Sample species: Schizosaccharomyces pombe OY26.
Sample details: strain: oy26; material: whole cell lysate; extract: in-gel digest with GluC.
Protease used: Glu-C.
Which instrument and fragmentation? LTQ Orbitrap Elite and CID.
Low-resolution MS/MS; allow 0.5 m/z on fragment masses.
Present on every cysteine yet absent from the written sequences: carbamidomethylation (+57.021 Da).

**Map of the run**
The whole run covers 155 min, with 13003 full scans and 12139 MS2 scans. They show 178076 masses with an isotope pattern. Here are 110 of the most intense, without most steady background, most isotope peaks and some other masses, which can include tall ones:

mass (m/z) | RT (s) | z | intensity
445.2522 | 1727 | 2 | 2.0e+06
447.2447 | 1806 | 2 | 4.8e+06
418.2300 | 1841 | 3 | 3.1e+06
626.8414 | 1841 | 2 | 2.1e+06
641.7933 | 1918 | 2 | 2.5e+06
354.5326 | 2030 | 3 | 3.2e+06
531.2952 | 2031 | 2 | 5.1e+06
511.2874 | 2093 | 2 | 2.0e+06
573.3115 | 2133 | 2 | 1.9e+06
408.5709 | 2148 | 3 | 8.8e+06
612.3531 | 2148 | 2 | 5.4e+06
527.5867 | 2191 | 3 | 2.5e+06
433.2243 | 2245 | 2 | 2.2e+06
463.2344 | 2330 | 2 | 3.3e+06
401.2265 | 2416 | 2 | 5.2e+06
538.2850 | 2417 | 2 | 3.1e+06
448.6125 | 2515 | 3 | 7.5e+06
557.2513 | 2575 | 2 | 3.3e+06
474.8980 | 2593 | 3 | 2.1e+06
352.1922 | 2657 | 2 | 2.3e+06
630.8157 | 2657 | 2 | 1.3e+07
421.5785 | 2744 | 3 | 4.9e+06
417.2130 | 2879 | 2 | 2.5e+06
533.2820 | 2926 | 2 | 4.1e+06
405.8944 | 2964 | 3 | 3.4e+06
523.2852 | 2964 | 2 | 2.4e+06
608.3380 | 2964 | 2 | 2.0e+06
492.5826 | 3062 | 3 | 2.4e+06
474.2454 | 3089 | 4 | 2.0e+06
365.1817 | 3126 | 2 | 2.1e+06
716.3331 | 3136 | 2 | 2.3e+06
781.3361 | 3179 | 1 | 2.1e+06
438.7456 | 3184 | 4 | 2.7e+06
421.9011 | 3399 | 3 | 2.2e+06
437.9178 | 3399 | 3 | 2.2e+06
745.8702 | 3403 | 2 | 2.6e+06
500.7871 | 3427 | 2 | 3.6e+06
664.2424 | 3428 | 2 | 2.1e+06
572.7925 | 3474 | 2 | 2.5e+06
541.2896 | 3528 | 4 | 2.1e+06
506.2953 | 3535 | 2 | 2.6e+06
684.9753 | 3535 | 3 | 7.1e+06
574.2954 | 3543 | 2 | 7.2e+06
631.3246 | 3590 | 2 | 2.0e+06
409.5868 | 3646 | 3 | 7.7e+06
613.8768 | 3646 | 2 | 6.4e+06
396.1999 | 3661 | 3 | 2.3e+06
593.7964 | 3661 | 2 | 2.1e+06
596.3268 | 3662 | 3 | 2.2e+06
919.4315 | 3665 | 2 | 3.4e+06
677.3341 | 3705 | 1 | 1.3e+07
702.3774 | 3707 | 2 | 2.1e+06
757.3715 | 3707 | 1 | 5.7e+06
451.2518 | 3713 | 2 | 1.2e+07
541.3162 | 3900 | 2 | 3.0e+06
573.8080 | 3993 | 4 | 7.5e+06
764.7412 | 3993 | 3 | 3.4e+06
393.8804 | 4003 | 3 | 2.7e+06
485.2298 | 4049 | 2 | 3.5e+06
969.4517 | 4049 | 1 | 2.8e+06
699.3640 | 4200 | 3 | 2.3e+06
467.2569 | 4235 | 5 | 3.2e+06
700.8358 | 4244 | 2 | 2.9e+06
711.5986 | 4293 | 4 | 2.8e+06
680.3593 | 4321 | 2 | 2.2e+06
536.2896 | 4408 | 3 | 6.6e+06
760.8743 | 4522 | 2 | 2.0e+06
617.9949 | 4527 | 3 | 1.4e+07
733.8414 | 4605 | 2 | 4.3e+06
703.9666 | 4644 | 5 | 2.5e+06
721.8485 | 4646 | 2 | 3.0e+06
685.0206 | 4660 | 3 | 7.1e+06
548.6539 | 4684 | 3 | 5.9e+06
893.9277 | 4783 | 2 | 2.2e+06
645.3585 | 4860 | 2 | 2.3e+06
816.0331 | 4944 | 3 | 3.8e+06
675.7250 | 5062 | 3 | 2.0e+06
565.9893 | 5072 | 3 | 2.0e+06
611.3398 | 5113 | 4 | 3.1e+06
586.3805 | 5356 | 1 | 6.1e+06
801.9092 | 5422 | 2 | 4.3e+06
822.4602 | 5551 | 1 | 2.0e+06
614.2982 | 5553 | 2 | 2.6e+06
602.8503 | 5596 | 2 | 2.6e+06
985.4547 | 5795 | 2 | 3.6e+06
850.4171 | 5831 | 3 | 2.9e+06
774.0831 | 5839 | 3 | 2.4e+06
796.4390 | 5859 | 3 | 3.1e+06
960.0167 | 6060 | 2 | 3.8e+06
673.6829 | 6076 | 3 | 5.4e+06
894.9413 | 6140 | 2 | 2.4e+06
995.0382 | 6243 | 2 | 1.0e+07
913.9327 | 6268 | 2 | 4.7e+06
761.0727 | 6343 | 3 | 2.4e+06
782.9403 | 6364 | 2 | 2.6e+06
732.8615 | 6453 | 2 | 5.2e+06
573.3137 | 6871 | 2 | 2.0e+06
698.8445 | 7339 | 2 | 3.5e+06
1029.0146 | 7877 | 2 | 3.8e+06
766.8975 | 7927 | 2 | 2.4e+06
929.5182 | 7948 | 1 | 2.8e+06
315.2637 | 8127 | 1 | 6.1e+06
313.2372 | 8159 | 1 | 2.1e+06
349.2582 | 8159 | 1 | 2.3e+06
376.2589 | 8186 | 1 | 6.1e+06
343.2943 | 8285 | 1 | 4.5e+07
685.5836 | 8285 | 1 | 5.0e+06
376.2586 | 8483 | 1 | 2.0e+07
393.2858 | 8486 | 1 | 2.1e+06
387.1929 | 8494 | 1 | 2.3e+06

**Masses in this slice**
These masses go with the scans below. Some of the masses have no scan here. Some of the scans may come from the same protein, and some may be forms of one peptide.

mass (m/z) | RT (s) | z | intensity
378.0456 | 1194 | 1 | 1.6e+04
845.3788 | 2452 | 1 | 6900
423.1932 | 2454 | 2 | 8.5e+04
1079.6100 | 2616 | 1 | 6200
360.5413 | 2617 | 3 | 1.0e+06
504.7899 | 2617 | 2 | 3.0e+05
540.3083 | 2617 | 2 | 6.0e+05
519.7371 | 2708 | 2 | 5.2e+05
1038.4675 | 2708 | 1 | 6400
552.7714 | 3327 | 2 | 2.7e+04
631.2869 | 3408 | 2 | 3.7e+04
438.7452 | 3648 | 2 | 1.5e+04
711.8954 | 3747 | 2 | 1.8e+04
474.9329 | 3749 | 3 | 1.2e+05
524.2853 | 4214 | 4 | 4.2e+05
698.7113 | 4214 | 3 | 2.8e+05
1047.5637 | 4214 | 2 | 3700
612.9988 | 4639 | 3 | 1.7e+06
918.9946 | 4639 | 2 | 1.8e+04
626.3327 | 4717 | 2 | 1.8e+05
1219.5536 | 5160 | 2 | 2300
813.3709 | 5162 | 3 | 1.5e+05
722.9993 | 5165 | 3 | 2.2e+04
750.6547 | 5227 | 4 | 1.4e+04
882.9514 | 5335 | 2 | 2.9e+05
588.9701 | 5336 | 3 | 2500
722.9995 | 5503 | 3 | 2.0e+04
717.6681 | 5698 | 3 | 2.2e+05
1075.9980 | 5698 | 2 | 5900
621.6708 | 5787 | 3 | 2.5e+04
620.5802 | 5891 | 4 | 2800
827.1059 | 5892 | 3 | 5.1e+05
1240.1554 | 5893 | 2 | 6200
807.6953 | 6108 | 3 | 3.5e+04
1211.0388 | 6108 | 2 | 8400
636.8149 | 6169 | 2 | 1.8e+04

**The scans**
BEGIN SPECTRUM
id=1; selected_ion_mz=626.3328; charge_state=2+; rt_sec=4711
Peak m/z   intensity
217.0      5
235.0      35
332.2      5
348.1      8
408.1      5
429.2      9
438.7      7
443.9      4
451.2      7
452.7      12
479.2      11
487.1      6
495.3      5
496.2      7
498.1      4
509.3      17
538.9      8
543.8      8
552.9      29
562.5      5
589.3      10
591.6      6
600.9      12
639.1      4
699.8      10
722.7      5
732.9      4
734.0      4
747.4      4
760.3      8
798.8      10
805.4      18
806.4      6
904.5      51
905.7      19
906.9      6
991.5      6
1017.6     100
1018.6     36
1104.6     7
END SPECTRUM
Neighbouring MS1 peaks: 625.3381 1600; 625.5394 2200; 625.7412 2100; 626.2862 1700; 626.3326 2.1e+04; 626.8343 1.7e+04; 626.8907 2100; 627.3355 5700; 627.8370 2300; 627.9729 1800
Leading candidate: GVRLYSEVISE, confident, 99%
From: Glycerol-3-phosphate dehydrogenase [NAD(+)] 1 (gpd1, P21696)
Peak identities:
y2: 235.0
y3: 348.1
b5: 589.3
b7: 805.4
b8: 904.5
b8^2: 452.7
b9: 1017.6
b9^2: 509.3
b10: 1104.6
b10^2: 552.9
y2-H2O: 217.0
y4-H2O: 429.2
b4-H2O: 408.1
b10-H2O^2: 543.8
b7 isotope: 806.4
b8 isotope: 905.7
b9 isotope: 1018.6

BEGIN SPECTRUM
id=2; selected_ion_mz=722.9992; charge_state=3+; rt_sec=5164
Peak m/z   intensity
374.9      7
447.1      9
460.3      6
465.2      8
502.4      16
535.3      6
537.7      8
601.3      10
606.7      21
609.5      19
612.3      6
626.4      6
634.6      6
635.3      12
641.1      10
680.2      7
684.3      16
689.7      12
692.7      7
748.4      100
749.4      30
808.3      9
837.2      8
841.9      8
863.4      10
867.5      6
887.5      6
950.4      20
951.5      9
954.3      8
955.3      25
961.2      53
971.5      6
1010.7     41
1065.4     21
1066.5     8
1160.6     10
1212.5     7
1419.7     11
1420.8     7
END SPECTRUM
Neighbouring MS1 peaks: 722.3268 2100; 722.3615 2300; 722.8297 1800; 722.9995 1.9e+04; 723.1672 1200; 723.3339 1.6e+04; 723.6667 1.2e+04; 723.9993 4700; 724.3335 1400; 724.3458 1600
Leading candidate: MQKFATTFFDSDPRTM(ox)VE, confident, 99%
From: Glycerol-3-phosphate dehydrogenase [NAD(+)] 1 (gpd1, P21696)
Peak identities:
y6: 748.4
y6^2: 374.9
y7: 863.4
y8: 950.4
y9: 1065.4
y10: 1212.5
y10^2: 606.7
y11^2: 680.2
y16^2: 954.3
b4: 535.3
b7: 808.3
b8: 955.3
b10^2: 609.5
b12: 1419.7
b14^2: 837.2
b15^2: 887.5
b16^2: 961.2
b16^3: 641.1
b17^2: 1010.7
y6 isotope: 749.4
y8 isotope: 951.5
y9 isotope: 1066.5
b12 isotope: 1420.8

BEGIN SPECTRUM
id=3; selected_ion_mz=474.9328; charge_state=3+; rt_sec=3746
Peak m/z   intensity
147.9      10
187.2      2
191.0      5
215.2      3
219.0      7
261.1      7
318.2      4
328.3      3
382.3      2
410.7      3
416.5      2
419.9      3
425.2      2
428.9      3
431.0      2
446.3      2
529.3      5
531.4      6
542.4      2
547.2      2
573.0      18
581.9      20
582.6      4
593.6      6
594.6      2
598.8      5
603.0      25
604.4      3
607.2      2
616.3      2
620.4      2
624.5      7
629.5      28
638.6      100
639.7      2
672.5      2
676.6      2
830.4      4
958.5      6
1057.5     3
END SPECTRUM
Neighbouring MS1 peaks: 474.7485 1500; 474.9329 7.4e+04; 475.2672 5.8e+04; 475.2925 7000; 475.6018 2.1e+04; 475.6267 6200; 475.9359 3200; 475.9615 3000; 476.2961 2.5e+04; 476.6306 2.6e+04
Leading candidate: AFVKTGKSLETLE, confident, 99%
From: Glycerol-3-phosphate dehydrogenase [NAD(+)] 1 (gpd1, P21696)
Peak identities:
y1: 147.9
y2: 261.1
y11^2: 603.0
b2: 219.0
b3: 318.2
b4: 446.3
b5: 547.2
b10^2: 531.4
b11^2: 581.9
b12^2: 638.6
b5-H2O: 529.3
b11-H2O^2: 573.0
b12-H2O^2: 629.5
a2: 191.0

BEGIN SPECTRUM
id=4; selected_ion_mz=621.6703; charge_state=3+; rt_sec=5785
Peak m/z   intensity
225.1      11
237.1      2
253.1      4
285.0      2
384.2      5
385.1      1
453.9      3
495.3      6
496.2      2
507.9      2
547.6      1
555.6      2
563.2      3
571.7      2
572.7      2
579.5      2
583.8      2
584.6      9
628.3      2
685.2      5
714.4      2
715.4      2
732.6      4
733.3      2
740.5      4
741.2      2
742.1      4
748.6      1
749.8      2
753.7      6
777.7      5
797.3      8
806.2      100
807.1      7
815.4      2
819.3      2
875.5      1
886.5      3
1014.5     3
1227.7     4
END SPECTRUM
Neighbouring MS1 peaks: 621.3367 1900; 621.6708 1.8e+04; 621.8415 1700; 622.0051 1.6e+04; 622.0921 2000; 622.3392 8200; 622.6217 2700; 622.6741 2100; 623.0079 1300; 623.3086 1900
Leading candidate: (+26)-LLGGQLLQGAATSKDVHE, leaning, 70% or none of these, doubtful, 30%
From: Glycerol-3-phosphate dehydrogenase [NAD(+)] 1 (gpd1, P21696), if the peptide is right
Peak identities:
y3: 384.2
y7: 815.4
y8: 886.5
y10: 1014.5
y16^2: 806.2
b2: 253.1
b5: 495.3
b9^2: 453.9
a2: 225.1
y3 isotope: 385.1
b5 isotope: 496.2

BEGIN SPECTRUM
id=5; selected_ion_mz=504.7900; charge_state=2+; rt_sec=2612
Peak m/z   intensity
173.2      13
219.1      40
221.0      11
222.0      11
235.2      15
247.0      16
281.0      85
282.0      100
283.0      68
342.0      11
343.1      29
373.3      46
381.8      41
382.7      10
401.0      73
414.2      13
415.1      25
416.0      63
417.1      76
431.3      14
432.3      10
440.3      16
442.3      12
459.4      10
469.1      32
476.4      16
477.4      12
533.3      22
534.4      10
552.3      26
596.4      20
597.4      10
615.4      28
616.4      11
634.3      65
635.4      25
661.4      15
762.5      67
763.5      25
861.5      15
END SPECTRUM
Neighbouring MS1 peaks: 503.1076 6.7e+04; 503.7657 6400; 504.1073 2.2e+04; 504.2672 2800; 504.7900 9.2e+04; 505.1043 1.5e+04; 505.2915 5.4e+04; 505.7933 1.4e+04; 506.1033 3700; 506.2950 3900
Leading candidate: FVKTGKSLE, confident, 99%
From: Glycerol-3-phosphate dehydrogenase [NAD(+)] 1 (gpd1, P21696)
Peak identities:
y6: 634.3
y7: 762.5
y7^2: 381.8
b2: 247.0
b6: 661.4
a2: 219.1
y8^2 or b8^2: 431.3
y4 or b4: 476.4
y5 or b5: 533.3
y8 or b8: 861.5
y6 isotope: 635.4
y7 isotope: 763.5

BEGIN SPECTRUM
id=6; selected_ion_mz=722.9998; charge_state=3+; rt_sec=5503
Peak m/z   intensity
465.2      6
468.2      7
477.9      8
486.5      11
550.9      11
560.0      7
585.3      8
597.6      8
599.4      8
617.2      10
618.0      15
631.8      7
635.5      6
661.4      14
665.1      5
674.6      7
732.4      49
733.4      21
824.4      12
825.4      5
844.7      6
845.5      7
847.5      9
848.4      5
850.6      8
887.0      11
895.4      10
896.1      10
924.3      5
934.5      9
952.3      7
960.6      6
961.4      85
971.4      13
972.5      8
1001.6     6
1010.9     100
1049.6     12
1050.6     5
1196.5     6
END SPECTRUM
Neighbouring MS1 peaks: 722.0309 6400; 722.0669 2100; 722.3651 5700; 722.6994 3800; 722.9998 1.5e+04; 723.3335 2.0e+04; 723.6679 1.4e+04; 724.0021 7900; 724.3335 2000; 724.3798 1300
Leading candidate: M(ox)QKFATTFFDSDPRTMVE, confident, 99%
From: Glycerol-3-phosphate dehydrogenase [NAD(+)] 1 (gpd1, P21696)
Peak identities:
y5: 635.5
y6: 732.4
y7: 847.5
y8: 934.5
y9: 1049.6
y10: 1196.5
b7: 824.4
b8: 971.4
b8^2: 486.5
b9^2: 560.0
b15^2: 895.4
b16^2: 961.4
b9-H2O^2: 550.9
b10^2 or y5-H2O: 617.2
y17^2 or b17^2: 1010.9
y6 isotope: 733.4
b7 isotope: 825.4
y7 isotope: 848.4
b8 isotope: 972.5
y9 isotope: 1050.6

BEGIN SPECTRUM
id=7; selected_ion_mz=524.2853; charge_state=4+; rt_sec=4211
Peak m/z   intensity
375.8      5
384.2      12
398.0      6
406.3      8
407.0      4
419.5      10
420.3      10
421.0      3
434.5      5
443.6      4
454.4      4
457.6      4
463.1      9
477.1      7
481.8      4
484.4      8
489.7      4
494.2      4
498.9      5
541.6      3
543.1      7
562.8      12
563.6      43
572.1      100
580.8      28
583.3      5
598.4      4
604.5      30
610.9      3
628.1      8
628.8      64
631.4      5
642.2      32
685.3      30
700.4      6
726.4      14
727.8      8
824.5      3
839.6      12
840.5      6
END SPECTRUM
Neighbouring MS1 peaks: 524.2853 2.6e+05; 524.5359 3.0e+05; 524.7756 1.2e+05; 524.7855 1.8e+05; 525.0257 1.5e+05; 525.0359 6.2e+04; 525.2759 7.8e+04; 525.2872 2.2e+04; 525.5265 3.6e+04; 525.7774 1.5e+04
Leading candidate: KELLGGQLLQGAATSKDVHE, fairly confident, 90%
From: Glycerol-3-phosphate dehydrogenase [NAD(+)] 1 (gpd1, P21696)
Peak identities:
y3: 384.2
y11^2: 572.1
y12^2: 628.8
y12^3: 419.5
y13^2: 685.3
b4: 484.4
b6: 598.4
b7: 726.4
b8: 839.6
y11-H2O^2: 562.8
b18^3 or b12^2: 604.5
b8 isotope: 840.5

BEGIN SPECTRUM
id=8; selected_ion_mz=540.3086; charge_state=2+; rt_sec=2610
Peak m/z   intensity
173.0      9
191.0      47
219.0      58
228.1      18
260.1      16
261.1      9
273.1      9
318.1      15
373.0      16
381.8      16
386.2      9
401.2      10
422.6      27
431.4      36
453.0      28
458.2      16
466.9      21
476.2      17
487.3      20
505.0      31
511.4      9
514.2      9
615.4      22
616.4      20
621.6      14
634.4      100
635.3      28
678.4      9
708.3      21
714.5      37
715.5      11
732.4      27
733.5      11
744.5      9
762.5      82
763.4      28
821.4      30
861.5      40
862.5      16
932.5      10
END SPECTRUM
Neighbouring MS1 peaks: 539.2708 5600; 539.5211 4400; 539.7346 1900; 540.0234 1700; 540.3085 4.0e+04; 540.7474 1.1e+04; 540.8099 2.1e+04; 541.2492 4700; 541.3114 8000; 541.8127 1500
Compared with scan 5, this peptide measures about 71.04 Da heavier. The two peak together, so the shorter may have broken off the longer in the ion source. Recurring here: that scan's y6, y7 and y7^2. Moved by the same mass: that scan's b2 to 318.1 (b3 here), b6 to 732.4 (b7 here).
Leading candidate: AFVKTGKSLE, confident, 99%
From: Glycerol-3-phosphate dehydrogenase [NAD(+)] 1 (gpd1, P21696)
Peak identities:
y2: 261.1
y4: 476.2
y6: 634.4
y7: 762.5
y7^2: 381.8
y8: 861.5
y8^2: 431.4
y9^2: 505.0
b2: 219.0
b3: 318.1
b7: 732.4
b9: 932.5
b9^2: 466.9
b7-H2O: 714.5
a2: 191.0
y6 isotope: 635.3
b7-H2O isotope: 715.5
b7 isotope: 733.5
y7 isotope: 763.4
y8 isotope: 862.5

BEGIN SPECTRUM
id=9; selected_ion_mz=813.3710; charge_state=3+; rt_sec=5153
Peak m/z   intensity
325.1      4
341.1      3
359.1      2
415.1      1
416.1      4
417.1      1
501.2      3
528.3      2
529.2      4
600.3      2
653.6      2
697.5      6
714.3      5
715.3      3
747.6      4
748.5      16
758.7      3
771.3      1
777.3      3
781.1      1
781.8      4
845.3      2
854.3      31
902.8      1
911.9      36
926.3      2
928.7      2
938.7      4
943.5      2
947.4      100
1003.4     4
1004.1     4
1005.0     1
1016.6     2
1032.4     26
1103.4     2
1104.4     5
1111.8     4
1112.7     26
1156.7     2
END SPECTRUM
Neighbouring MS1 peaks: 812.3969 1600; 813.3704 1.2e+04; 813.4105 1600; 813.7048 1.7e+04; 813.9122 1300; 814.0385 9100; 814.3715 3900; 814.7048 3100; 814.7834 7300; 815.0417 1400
Leading candidate: QSCGIADLVTSCLGGRNNRCAE, fairly confident, 90%
From: Glycerol-3-phosphate dehydrogenase [NAD(+)] 1 (gpd1, P21696)
Peak identities:
y5^2: 325.1
y12^2: 697.5
y15^2: 854.3
y16^2: 911.9
y18^2: 1003.4
y19^2: 1032.4
y9-NH3: 1016.6
b4-NH3: 416.1
b5-NH3: 529.2
b6-NH3: 600.3
b7-H2O: 714.3
b4-NH3 isotope: 417.1

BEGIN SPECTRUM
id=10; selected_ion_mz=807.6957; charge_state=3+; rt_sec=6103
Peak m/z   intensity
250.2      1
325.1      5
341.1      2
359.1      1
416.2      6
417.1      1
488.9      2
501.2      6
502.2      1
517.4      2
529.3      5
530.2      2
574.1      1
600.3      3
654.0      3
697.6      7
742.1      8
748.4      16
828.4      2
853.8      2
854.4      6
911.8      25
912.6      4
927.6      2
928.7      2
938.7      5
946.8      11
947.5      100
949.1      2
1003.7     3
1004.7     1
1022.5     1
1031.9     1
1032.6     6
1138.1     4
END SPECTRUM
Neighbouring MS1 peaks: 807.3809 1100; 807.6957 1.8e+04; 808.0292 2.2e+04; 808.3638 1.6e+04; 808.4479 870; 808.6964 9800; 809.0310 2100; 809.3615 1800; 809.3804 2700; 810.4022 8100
Against scan 9, the neutral mass is about 17.03 Da lighter. Recurring here: scan 9's y5^2, y12^2, y16^2 and y18^2.
Leading candidate: (pyro)-QSCGIADLVTSCLGGRNNRCAE, confident, 99%
From: Glycerol-3-phosphate dehydrogenase [NAD(+)] 1 (gpd1, P21696)
Peak identities:
y5^2: 325.1
y11^2: 654.0
y12^2: 697.6
y16^2: 911.8
y17^2: 946.8
y18^2: 1003.7
b4: 416.2
b5: 529.3
b6: 600.3
a5: 501.2
b4 isotope: 417.1
b5 isotope: 530.2

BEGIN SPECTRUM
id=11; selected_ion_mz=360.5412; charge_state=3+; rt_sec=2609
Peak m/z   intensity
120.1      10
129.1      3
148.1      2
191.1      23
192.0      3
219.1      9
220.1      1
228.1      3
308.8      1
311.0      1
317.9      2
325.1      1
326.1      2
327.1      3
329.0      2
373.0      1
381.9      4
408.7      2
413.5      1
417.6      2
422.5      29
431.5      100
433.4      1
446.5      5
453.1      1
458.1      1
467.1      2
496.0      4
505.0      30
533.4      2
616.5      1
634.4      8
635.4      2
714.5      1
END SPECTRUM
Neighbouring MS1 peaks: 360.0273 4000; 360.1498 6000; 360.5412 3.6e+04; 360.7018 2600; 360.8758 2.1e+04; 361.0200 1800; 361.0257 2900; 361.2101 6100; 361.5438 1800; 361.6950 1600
Same neutral mass as scan 8, in a different charge state and at about the same time. Recurring here: scan 8's b2, y6, y7^2, y8^2 and y9^2.
Leading candidate: AFVKTGKSLE, confident, 99%
From: Glycerol-3-phosphate dehydrogenase [NAD(+)] 1 (gpd1, P21696)
Peak identities:
y6: 634.4
y7^2: 381.9
y8^2: 431.5
y9^2: 505.0
b2: 219.1
b4: 446.5
y8-H2O^2: 422.5
y9-H2O^2: 496.0
a2: 191.1
F immonium: 120.1
y6 isotope: 635.4

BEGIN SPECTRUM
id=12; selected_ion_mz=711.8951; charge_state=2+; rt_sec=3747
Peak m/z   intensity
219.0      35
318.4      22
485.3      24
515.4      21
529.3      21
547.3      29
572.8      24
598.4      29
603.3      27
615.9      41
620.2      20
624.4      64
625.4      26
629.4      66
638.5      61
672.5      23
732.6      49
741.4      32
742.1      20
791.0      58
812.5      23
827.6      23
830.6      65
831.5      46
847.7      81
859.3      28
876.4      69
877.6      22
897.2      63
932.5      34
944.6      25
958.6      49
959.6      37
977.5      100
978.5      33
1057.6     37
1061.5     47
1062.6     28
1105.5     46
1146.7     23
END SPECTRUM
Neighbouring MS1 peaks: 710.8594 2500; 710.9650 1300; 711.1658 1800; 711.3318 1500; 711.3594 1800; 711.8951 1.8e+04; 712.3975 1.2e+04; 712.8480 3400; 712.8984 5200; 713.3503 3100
Same neutral mass as scan 3, at another charge and at about the same time. The peaks in common include that scan's b2, b5, b12^2 and y11^2.
Leading candidate: AFVKTGKSLETLE, confident, 99%
From: Glycerol-3-phosphate dehydrogenase [NAD(+)] 1 (gpd1, P21696)
Peak identities:
y8: 876.4
y9: 977.5
y10: 1105.5
y11^2: 603.3
b2: 219.0
b5: 547.3
b9: 932.5
b10: 1061.5
b12^2: 638.5
y8-NH3: 859.3
b5-H2O: 529.3
y8 isotope: 877.6
y9 isotope: 978.5
b10 isotope: 1062.6

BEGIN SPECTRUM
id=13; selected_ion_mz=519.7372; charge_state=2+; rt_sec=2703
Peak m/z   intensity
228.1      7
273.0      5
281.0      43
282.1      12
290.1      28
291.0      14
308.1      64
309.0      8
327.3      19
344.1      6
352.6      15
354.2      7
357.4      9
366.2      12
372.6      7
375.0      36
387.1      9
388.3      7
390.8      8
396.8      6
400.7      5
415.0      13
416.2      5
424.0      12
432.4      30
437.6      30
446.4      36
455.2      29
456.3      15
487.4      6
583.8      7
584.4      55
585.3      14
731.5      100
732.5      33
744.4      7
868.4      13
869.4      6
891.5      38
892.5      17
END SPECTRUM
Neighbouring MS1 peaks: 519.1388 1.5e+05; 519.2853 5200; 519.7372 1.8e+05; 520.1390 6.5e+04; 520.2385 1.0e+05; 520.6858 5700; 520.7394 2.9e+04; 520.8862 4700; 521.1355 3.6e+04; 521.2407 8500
Leading candidate: VAREQFCE, confident, 99%
From: Glycerol-3-phosphate dehydrogenase [NAD(+)] 1 (gpd1, P21696)
Peak identities:
y2: 308.1
y3: 455.2
y6: 868.4
b3: 327.3
b5: 584.4
b6: 731.5
b6^2: 366.2
b7: 891.5
b7^2: 446.4
y2-H2O: 290.1
b5 isotope: 585.3
b6 isotope: 732.5
y6 isotope: 869.4
b7 isotope: 892.5

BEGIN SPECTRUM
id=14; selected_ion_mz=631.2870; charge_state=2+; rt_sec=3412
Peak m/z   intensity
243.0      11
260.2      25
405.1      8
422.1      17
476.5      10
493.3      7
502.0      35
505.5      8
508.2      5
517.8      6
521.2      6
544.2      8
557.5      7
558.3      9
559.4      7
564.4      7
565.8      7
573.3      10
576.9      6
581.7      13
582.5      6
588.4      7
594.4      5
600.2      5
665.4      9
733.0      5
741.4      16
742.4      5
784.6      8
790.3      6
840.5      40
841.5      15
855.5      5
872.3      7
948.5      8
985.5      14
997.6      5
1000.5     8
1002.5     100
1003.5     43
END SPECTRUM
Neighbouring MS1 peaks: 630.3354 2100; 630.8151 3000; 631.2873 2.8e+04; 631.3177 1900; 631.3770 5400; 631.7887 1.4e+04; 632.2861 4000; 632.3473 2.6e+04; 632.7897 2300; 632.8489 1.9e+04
Leading candidate: VCPDRIVCNE, confident, 99%
From: Ankyrin repeat-containing protein C6C3.08 (SPAC6C3.08, Q10311)
Peak identities:
y3: 422.1
y4: 521.2
y6: 790.3
y8: 1002.5
y8^2: 502.0
y9^2: 581.7
b2: 260.2
b6: 741.4
b7: 840.5
b8: 1000.5
y3-NH3: 405.1
y8-NH3: 985.5
b6 isotope: 742.4
b7 isotope: 841.5
y8 isotope: 1003.5

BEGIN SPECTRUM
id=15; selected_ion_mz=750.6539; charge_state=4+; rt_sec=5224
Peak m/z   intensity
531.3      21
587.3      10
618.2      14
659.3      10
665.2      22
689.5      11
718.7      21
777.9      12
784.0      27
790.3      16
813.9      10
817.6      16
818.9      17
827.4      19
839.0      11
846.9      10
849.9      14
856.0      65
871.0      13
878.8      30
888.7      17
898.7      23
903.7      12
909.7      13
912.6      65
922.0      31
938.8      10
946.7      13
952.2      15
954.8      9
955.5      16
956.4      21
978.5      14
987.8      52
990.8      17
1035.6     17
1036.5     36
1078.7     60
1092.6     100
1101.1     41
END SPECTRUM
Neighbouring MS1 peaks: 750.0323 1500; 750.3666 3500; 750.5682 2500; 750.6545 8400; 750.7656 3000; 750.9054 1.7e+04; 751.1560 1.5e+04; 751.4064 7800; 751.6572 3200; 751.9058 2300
Leading candidate: RVCDQMVGLIRPGAVGISCIKGVAVSKE, fairly confident, 90%
From: Glycerol-3-phosphate dehydrogenase [NAD(+)] 1 (gpd1, P21696)
Peak identities:
y7: 689.5
y8: 817.6
b4: 531.3
b5: 659.3
b6: 790.3
b11^2: 665.2
b14^2: 777.9
b18^2: 955.5
b19^2: 1035.6
b15^2 or y17-H2O^2: 827.4
b18-H2O^2 or b8: 946.7

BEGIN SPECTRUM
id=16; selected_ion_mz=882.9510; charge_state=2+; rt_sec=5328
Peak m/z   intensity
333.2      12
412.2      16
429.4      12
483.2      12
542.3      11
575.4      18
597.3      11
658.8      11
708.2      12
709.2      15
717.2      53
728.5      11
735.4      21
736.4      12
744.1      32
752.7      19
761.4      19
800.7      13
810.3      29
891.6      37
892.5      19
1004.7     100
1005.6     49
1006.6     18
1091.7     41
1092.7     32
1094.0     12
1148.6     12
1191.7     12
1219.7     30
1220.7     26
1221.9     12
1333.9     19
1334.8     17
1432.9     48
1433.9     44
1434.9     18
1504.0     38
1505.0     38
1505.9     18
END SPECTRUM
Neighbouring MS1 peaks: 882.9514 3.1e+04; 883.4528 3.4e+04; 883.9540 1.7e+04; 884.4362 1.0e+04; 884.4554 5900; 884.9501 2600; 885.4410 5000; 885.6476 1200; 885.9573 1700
Leading candidate: KLGIYCGVLSGANVANE, confident, 99%
From: Glycerol-3-phosphate dehydrogenase [NAD(+)] 1 (gpd1, P21696)
Peak identities:
y3: 333.2
y8: 761.4
b4: 412.2
b5: 575.4
b6: 735.4
b8: 891.6
b9: 1004.7
b10: 1091.7
b11: 1148.6
b12: 1219.7
b13: 1333.9
b14: 1432.9
b14^2: 717.2
b15: 1504.0
b15^2: 752.7
b6 isotope: 736.4
b8 isotope: 892.5
b9 isotope: 1005.6
b10 isotope: 1092.7
b12 isotope: 1220.7
b13 isotope: 1334.8
b14 isotope: 1433.9
b15 isotope: 1505.0

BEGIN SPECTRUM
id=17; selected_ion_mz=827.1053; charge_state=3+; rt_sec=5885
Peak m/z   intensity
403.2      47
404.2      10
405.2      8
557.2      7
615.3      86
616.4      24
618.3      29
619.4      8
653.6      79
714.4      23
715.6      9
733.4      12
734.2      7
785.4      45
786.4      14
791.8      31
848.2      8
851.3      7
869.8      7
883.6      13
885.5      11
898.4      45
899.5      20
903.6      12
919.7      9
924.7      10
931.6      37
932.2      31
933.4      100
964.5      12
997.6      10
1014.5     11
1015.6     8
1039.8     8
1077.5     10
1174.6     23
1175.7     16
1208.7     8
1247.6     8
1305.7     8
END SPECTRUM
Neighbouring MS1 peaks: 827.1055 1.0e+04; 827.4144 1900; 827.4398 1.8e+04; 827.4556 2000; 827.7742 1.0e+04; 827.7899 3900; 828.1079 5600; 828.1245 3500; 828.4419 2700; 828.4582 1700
Leading candidate: NVKYLPGIECPPNVIAVPDVRE, confident, 99%
From: Glycerol-3-phosphate dehydrogenase [NAD(+)] 1 (gpd1, P21696)
Peak identities:
y3: 403.2
y5: 615.3
y6: 714.4
y7: 785.4
y8: 898.4
y9: 997.6
y11: 1208.7
y12: 1305.7
y12^2: 653.6
y17^2: 931.6
b5: 618.3
b8: 885.5
b9: 1014.5
b10: 1174.6
b14^2: 791.8
b15^2: 848.2
b16^2: 883.6
b17^2: 933.4
y3 isotope: 404.2
y5 isotope: 616.4
b5 isotope: 619.4
y6 isotope: 715.6
y7 isotope: 786.4
y8 isotope: 899.5
b9 isotope: 1015.6
b10 isotope: 1175.7

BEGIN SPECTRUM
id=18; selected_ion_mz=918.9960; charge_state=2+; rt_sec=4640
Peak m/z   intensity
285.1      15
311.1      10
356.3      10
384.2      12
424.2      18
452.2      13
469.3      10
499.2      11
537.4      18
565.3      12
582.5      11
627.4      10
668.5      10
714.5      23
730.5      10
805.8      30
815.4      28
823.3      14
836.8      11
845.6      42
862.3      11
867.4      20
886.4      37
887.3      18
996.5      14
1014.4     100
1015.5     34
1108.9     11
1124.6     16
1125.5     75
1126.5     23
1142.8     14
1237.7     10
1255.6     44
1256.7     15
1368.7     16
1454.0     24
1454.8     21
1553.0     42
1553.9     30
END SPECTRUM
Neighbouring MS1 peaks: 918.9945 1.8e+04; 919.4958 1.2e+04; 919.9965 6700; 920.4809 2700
Compared with scan 7, this peptide measures about 257.13 Da lighter. Shared peaks include scan 7's y3. Shifted by that mass: scan 7's b7 to 469.3 (b5 here), b8 to 582.5 (b6 here).
Leading candidate: LLGGQLLQGAATSKDVHE, confident, 99%
From: Glycerol-3-phosphate dehydrogenase [NAD(+)] 1 (gpd1, P21696)
Peak identities:
y2: 285.1
y3: 384.2
y4: 499.2
y5: 627.4
y6: 714.5
y7: 815.4
y8: 886.4
y10: 1014.4
y11: 1142.8
y12: 1255.6
y13: 1368.7
y16^2: 805.8
b5: 469.3
b6: 582.5
b8: 823.3
b15: 1454.0
b16: 1553.0
b17^2: 845.6
y10-H2O: 996.5
y11-H2O: 1124.6
y11-NH3: 1125.5
y12-H2O: 1237.7
b5-NH3: 452.2
b6-NH3: 565.3
y17^2 or b9-H2O: 862.3
y8 isotope: 887.3
y10 isotope: 1015.5
y11-NH3 isotope: 1126.5
y12 isotope: 1256.7
b15 isotope: 1454.8

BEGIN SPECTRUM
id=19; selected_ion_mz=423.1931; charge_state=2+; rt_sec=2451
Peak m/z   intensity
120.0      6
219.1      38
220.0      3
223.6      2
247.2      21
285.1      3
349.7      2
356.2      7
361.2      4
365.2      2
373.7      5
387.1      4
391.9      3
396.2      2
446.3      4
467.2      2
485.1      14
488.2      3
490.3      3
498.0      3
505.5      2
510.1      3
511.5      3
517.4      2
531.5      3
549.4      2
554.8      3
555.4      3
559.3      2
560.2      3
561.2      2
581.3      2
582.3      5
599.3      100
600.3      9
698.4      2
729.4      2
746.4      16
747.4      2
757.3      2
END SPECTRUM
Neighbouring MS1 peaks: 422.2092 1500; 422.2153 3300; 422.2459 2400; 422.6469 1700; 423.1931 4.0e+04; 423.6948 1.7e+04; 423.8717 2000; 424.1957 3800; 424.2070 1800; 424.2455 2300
Leading candidate: VFNEAHE, confident, 99%
From: Glycerol-3-phosphate dehydrogenase [NAD(+)] 1 (gpd1, P21696)
Peak identities:
y2: 285.1
y3: 356.2
y4: 485.1
y5: 599.3
y6: 746.4
y6^2: 373.7
b2: 247.2
b3: 361.2
b4: 490.3
b6: 698.4
y4-H2O: 467.2
y5-H2O: 581.3
y5-NH3: 582.3
y6-NH3: 729.4
a2: 219.1
F immonium: 120.0
y5 isotope: 600.3
y6 isotope: 747.4

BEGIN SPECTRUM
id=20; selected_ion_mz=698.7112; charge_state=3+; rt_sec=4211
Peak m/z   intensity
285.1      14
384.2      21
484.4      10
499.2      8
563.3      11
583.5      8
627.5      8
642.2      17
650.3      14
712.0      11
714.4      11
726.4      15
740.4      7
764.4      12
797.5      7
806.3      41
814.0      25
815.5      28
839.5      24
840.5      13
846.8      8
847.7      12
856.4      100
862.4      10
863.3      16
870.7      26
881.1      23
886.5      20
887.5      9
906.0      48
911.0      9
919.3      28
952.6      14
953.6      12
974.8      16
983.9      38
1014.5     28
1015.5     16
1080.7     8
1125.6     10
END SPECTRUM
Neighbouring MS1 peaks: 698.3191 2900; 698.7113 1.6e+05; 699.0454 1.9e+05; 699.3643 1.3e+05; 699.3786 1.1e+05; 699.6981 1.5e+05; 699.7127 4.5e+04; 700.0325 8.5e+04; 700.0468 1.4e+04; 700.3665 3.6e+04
The same neutral mass as scan 7, in a different charge state and at about the same time. Shared peaks include that scan's b4, b7, b8 and y3.
Leading candidate: KELLGGQLLQGAATSKDVHE, confident, 99%
From: Glycerol-3-phosphate dehydrogenase [NAD(+)] 1 (gpd1, P21696)
Peak identities:
y2: 285.1
y3: 384.2
y4: 499.2
y5: 627.5
y6: 714.4
y7: 815.5
y8: 886.5
y10: 1014.5
y16^2: 806.3
y17^2: 862.4
y18^2: 919.3
y19^2: 983.9
b4: 484.4
b7: 726.4
b8: 839.5
b9: 952.6
b10: 1080.7
b17^2: 856.4
b18^2: 906.0
b8 isotope: 840.5
y8 isotope: 887.5
y10 isotope: 1015.5

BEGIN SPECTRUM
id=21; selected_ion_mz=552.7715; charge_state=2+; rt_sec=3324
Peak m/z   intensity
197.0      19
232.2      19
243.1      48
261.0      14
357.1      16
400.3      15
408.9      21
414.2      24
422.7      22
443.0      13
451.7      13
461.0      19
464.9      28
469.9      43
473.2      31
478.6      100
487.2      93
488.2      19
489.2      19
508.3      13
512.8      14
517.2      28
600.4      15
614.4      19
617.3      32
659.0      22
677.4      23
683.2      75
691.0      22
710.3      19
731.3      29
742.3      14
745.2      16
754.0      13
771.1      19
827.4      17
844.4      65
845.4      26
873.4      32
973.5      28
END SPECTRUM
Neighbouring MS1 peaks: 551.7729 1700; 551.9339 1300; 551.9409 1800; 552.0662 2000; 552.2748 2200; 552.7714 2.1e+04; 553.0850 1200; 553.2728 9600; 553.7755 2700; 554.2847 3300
Leading candidate: ACKEQNLEI, confident, 99%
From: Ankyrin repeat-containing protein C6C3.08 (SPAC6C3.08, Q10311)
Peak identities:
y2: 261.0
y7: 873.4
y8^2: 517.2
b2: 232.2
b4: 489.2
b5: 617.3
b6: 731.3
b7: 844.4
b7^2: 422.7
b8: 973.5
b8^2: 487.2
y2-H2O: 243.1
b7-NH3: 827.4
b7 isotope: 845.4

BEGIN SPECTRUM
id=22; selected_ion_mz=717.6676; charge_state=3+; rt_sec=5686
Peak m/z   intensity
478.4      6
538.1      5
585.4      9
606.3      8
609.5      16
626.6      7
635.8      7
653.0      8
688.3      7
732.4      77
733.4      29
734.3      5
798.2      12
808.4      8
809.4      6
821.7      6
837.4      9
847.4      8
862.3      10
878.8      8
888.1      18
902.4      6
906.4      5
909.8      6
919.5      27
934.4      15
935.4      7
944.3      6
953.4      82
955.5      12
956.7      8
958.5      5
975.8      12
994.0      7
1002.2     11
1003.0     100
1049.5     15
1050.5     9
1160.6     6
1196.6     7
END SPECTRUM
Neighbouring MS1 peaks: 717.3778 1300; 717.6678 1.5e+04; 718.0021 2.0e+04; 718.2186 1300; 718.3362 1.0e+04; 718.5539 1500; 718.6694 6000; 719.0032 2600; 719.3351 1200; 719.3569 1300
Compared with scan 2, the neutral mass is about 15.99 Da lighter. Shared peaks include scan 2's b7, b8 and b10^2. Moved by the same mass, divided by the ion's charge: that scan's b16^2 to 953.4, y6 to 732.4, y7 to 847.4, y8 to 934.4, y9 to 1049.5.
Leading candidate: MQKFATTFFDSDPRTMVE, confident, 99%
From: Glycerol-3-phosphate dehydrogenase [NAD(+)] 1 (gpd1, P21696)
Peak identities:
y6: 732.4
y7: 847.4
y8: 934.4
y9: 1049.5
y10: 1196.6
b5: 606.3
b7: 808.4
b8: 955.5
b8^2: 478.4
b10^2: 609.5
b11^2: 653.0
b16^2: 953.4
y6 isotope: 733.4
y8 isotope: 935.4
b8 isotope: 956.7
y9 isotope: 1050.5

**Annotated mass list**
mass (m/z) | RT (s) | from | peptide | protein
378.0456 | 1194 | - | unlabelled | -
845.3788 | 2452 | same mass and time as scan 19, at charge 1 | VFNEAHE | gpd1
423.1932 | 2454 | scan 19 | VFNEAHE | gpd1
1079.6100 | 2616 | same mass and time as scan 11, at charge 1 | AFVKTGKSLE | gpd1
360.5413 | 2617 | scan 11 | AFVKTGKSLE | gpd1
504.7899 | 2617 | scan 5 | FVKTGKSLE | gpd1
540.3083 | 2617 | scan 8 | AFVKTGKSLE | gpd1
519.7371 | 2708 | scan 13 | VAREQFCE | gpd1
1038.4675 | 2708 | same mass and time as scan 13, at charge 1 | VAREQFCE | gpd1
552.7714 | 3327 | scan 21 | ACKEQNLEI | SPAC6C3.08
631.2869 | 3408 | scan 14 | VCPDRIVCNE | SPAC6C3.08
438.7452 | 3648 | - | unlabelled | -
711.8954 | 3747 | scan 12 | AFVKTGKSLETLE | gpd1
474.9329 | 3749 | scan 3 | AFVKTGKSLETLE | gpd1
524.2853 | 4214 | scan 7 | KELLGGQLLQGAATSKDVHE | gpd1
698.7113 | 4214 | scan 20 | KELLGGQLLQGAATSKDVHE | gpd1
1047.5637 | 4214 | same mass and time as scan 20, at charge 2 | KELLGGQLLQGAATSKDVHE | gpd1
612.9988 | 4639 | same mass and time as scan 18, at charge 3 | LLGGQLLQGAATSKDVHE | gpd1
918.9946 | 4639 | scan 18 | LLGGQLLQGAATSKDVHE | gpd1
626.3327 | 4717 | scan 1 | GVRLYSEVISE | gpd1
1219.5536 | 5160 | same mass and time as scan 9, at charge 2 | QSCGIADLVTSCLGGRNNRCAE | gpd1
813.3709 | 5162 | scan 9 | QSCGIADLVTSCLGGRNNRCAE | gpd1
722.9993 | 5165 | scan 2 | MQKFATTFFDSDPRTM(ox)VE | gpd1
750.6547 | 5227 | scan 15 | RVCDQMVGLIRPGAVGISCIKGVAVSKE | gpd1
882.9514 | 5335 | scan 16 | KLGIYCGVLSGANVANE | gpd1
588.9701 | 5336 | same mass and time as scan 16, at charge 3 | KLGIYCGVLSGANVANE | gpd1
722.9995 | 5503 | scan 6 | M(ox)QKFATTFFDSDPRTMVE | gpd1
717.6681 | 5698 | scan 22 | MQKFATTFFDSDPRTMVE | gpd1
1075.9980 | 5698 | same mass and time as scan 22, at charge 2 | MQKFATTFFDSDPRTMVE | gpd1
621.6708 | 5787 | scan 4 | (+26)-LLGGQLLQGAATSKDVHE (uncertain) | gpd1, if the peptide is right
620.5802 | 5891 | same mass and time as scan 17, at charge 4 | NVKYLPGIECPPNVIAVPDVRE | gpd1
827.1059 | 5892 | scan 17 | NVKYLPGIECPPNVIAVPDVRE | gpd1
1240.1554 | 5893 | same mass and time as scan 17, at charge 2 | NVKYLPGIECPPNVIAVPDVRE | gpd1
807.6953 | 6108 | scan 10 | (pyro)-QSCGIADLVTSCLGGRNNRCAE | gpd1
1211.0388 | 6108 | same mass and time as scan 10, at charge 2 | (pyro)-QSCGIADLVTSCLGGRNNRCAE | gpd1
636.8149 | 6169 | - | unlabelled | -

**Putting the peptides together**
- Scans 1, 2, 3, 5, 6, 7, 8, 9, 10, 11, 12, 13, 15, 16, 17, 18, 19, 20 and 22: 13 peptides of Glycerol-3-phosphate dehydrogenase [NAD(+)] 1 (gpd1, P21696). These scans cover residues 77-105, 124-187 and 263-335 of its 385 residues. Scan 4 may belong here too.
- Scans 14 and 21: 2 peptides of Ankyrin repeat-containing protein C6C3.08 (SPAC6C3.08, Q10311). These scans cover residues 213-222 and 226-234 of its 234 residues.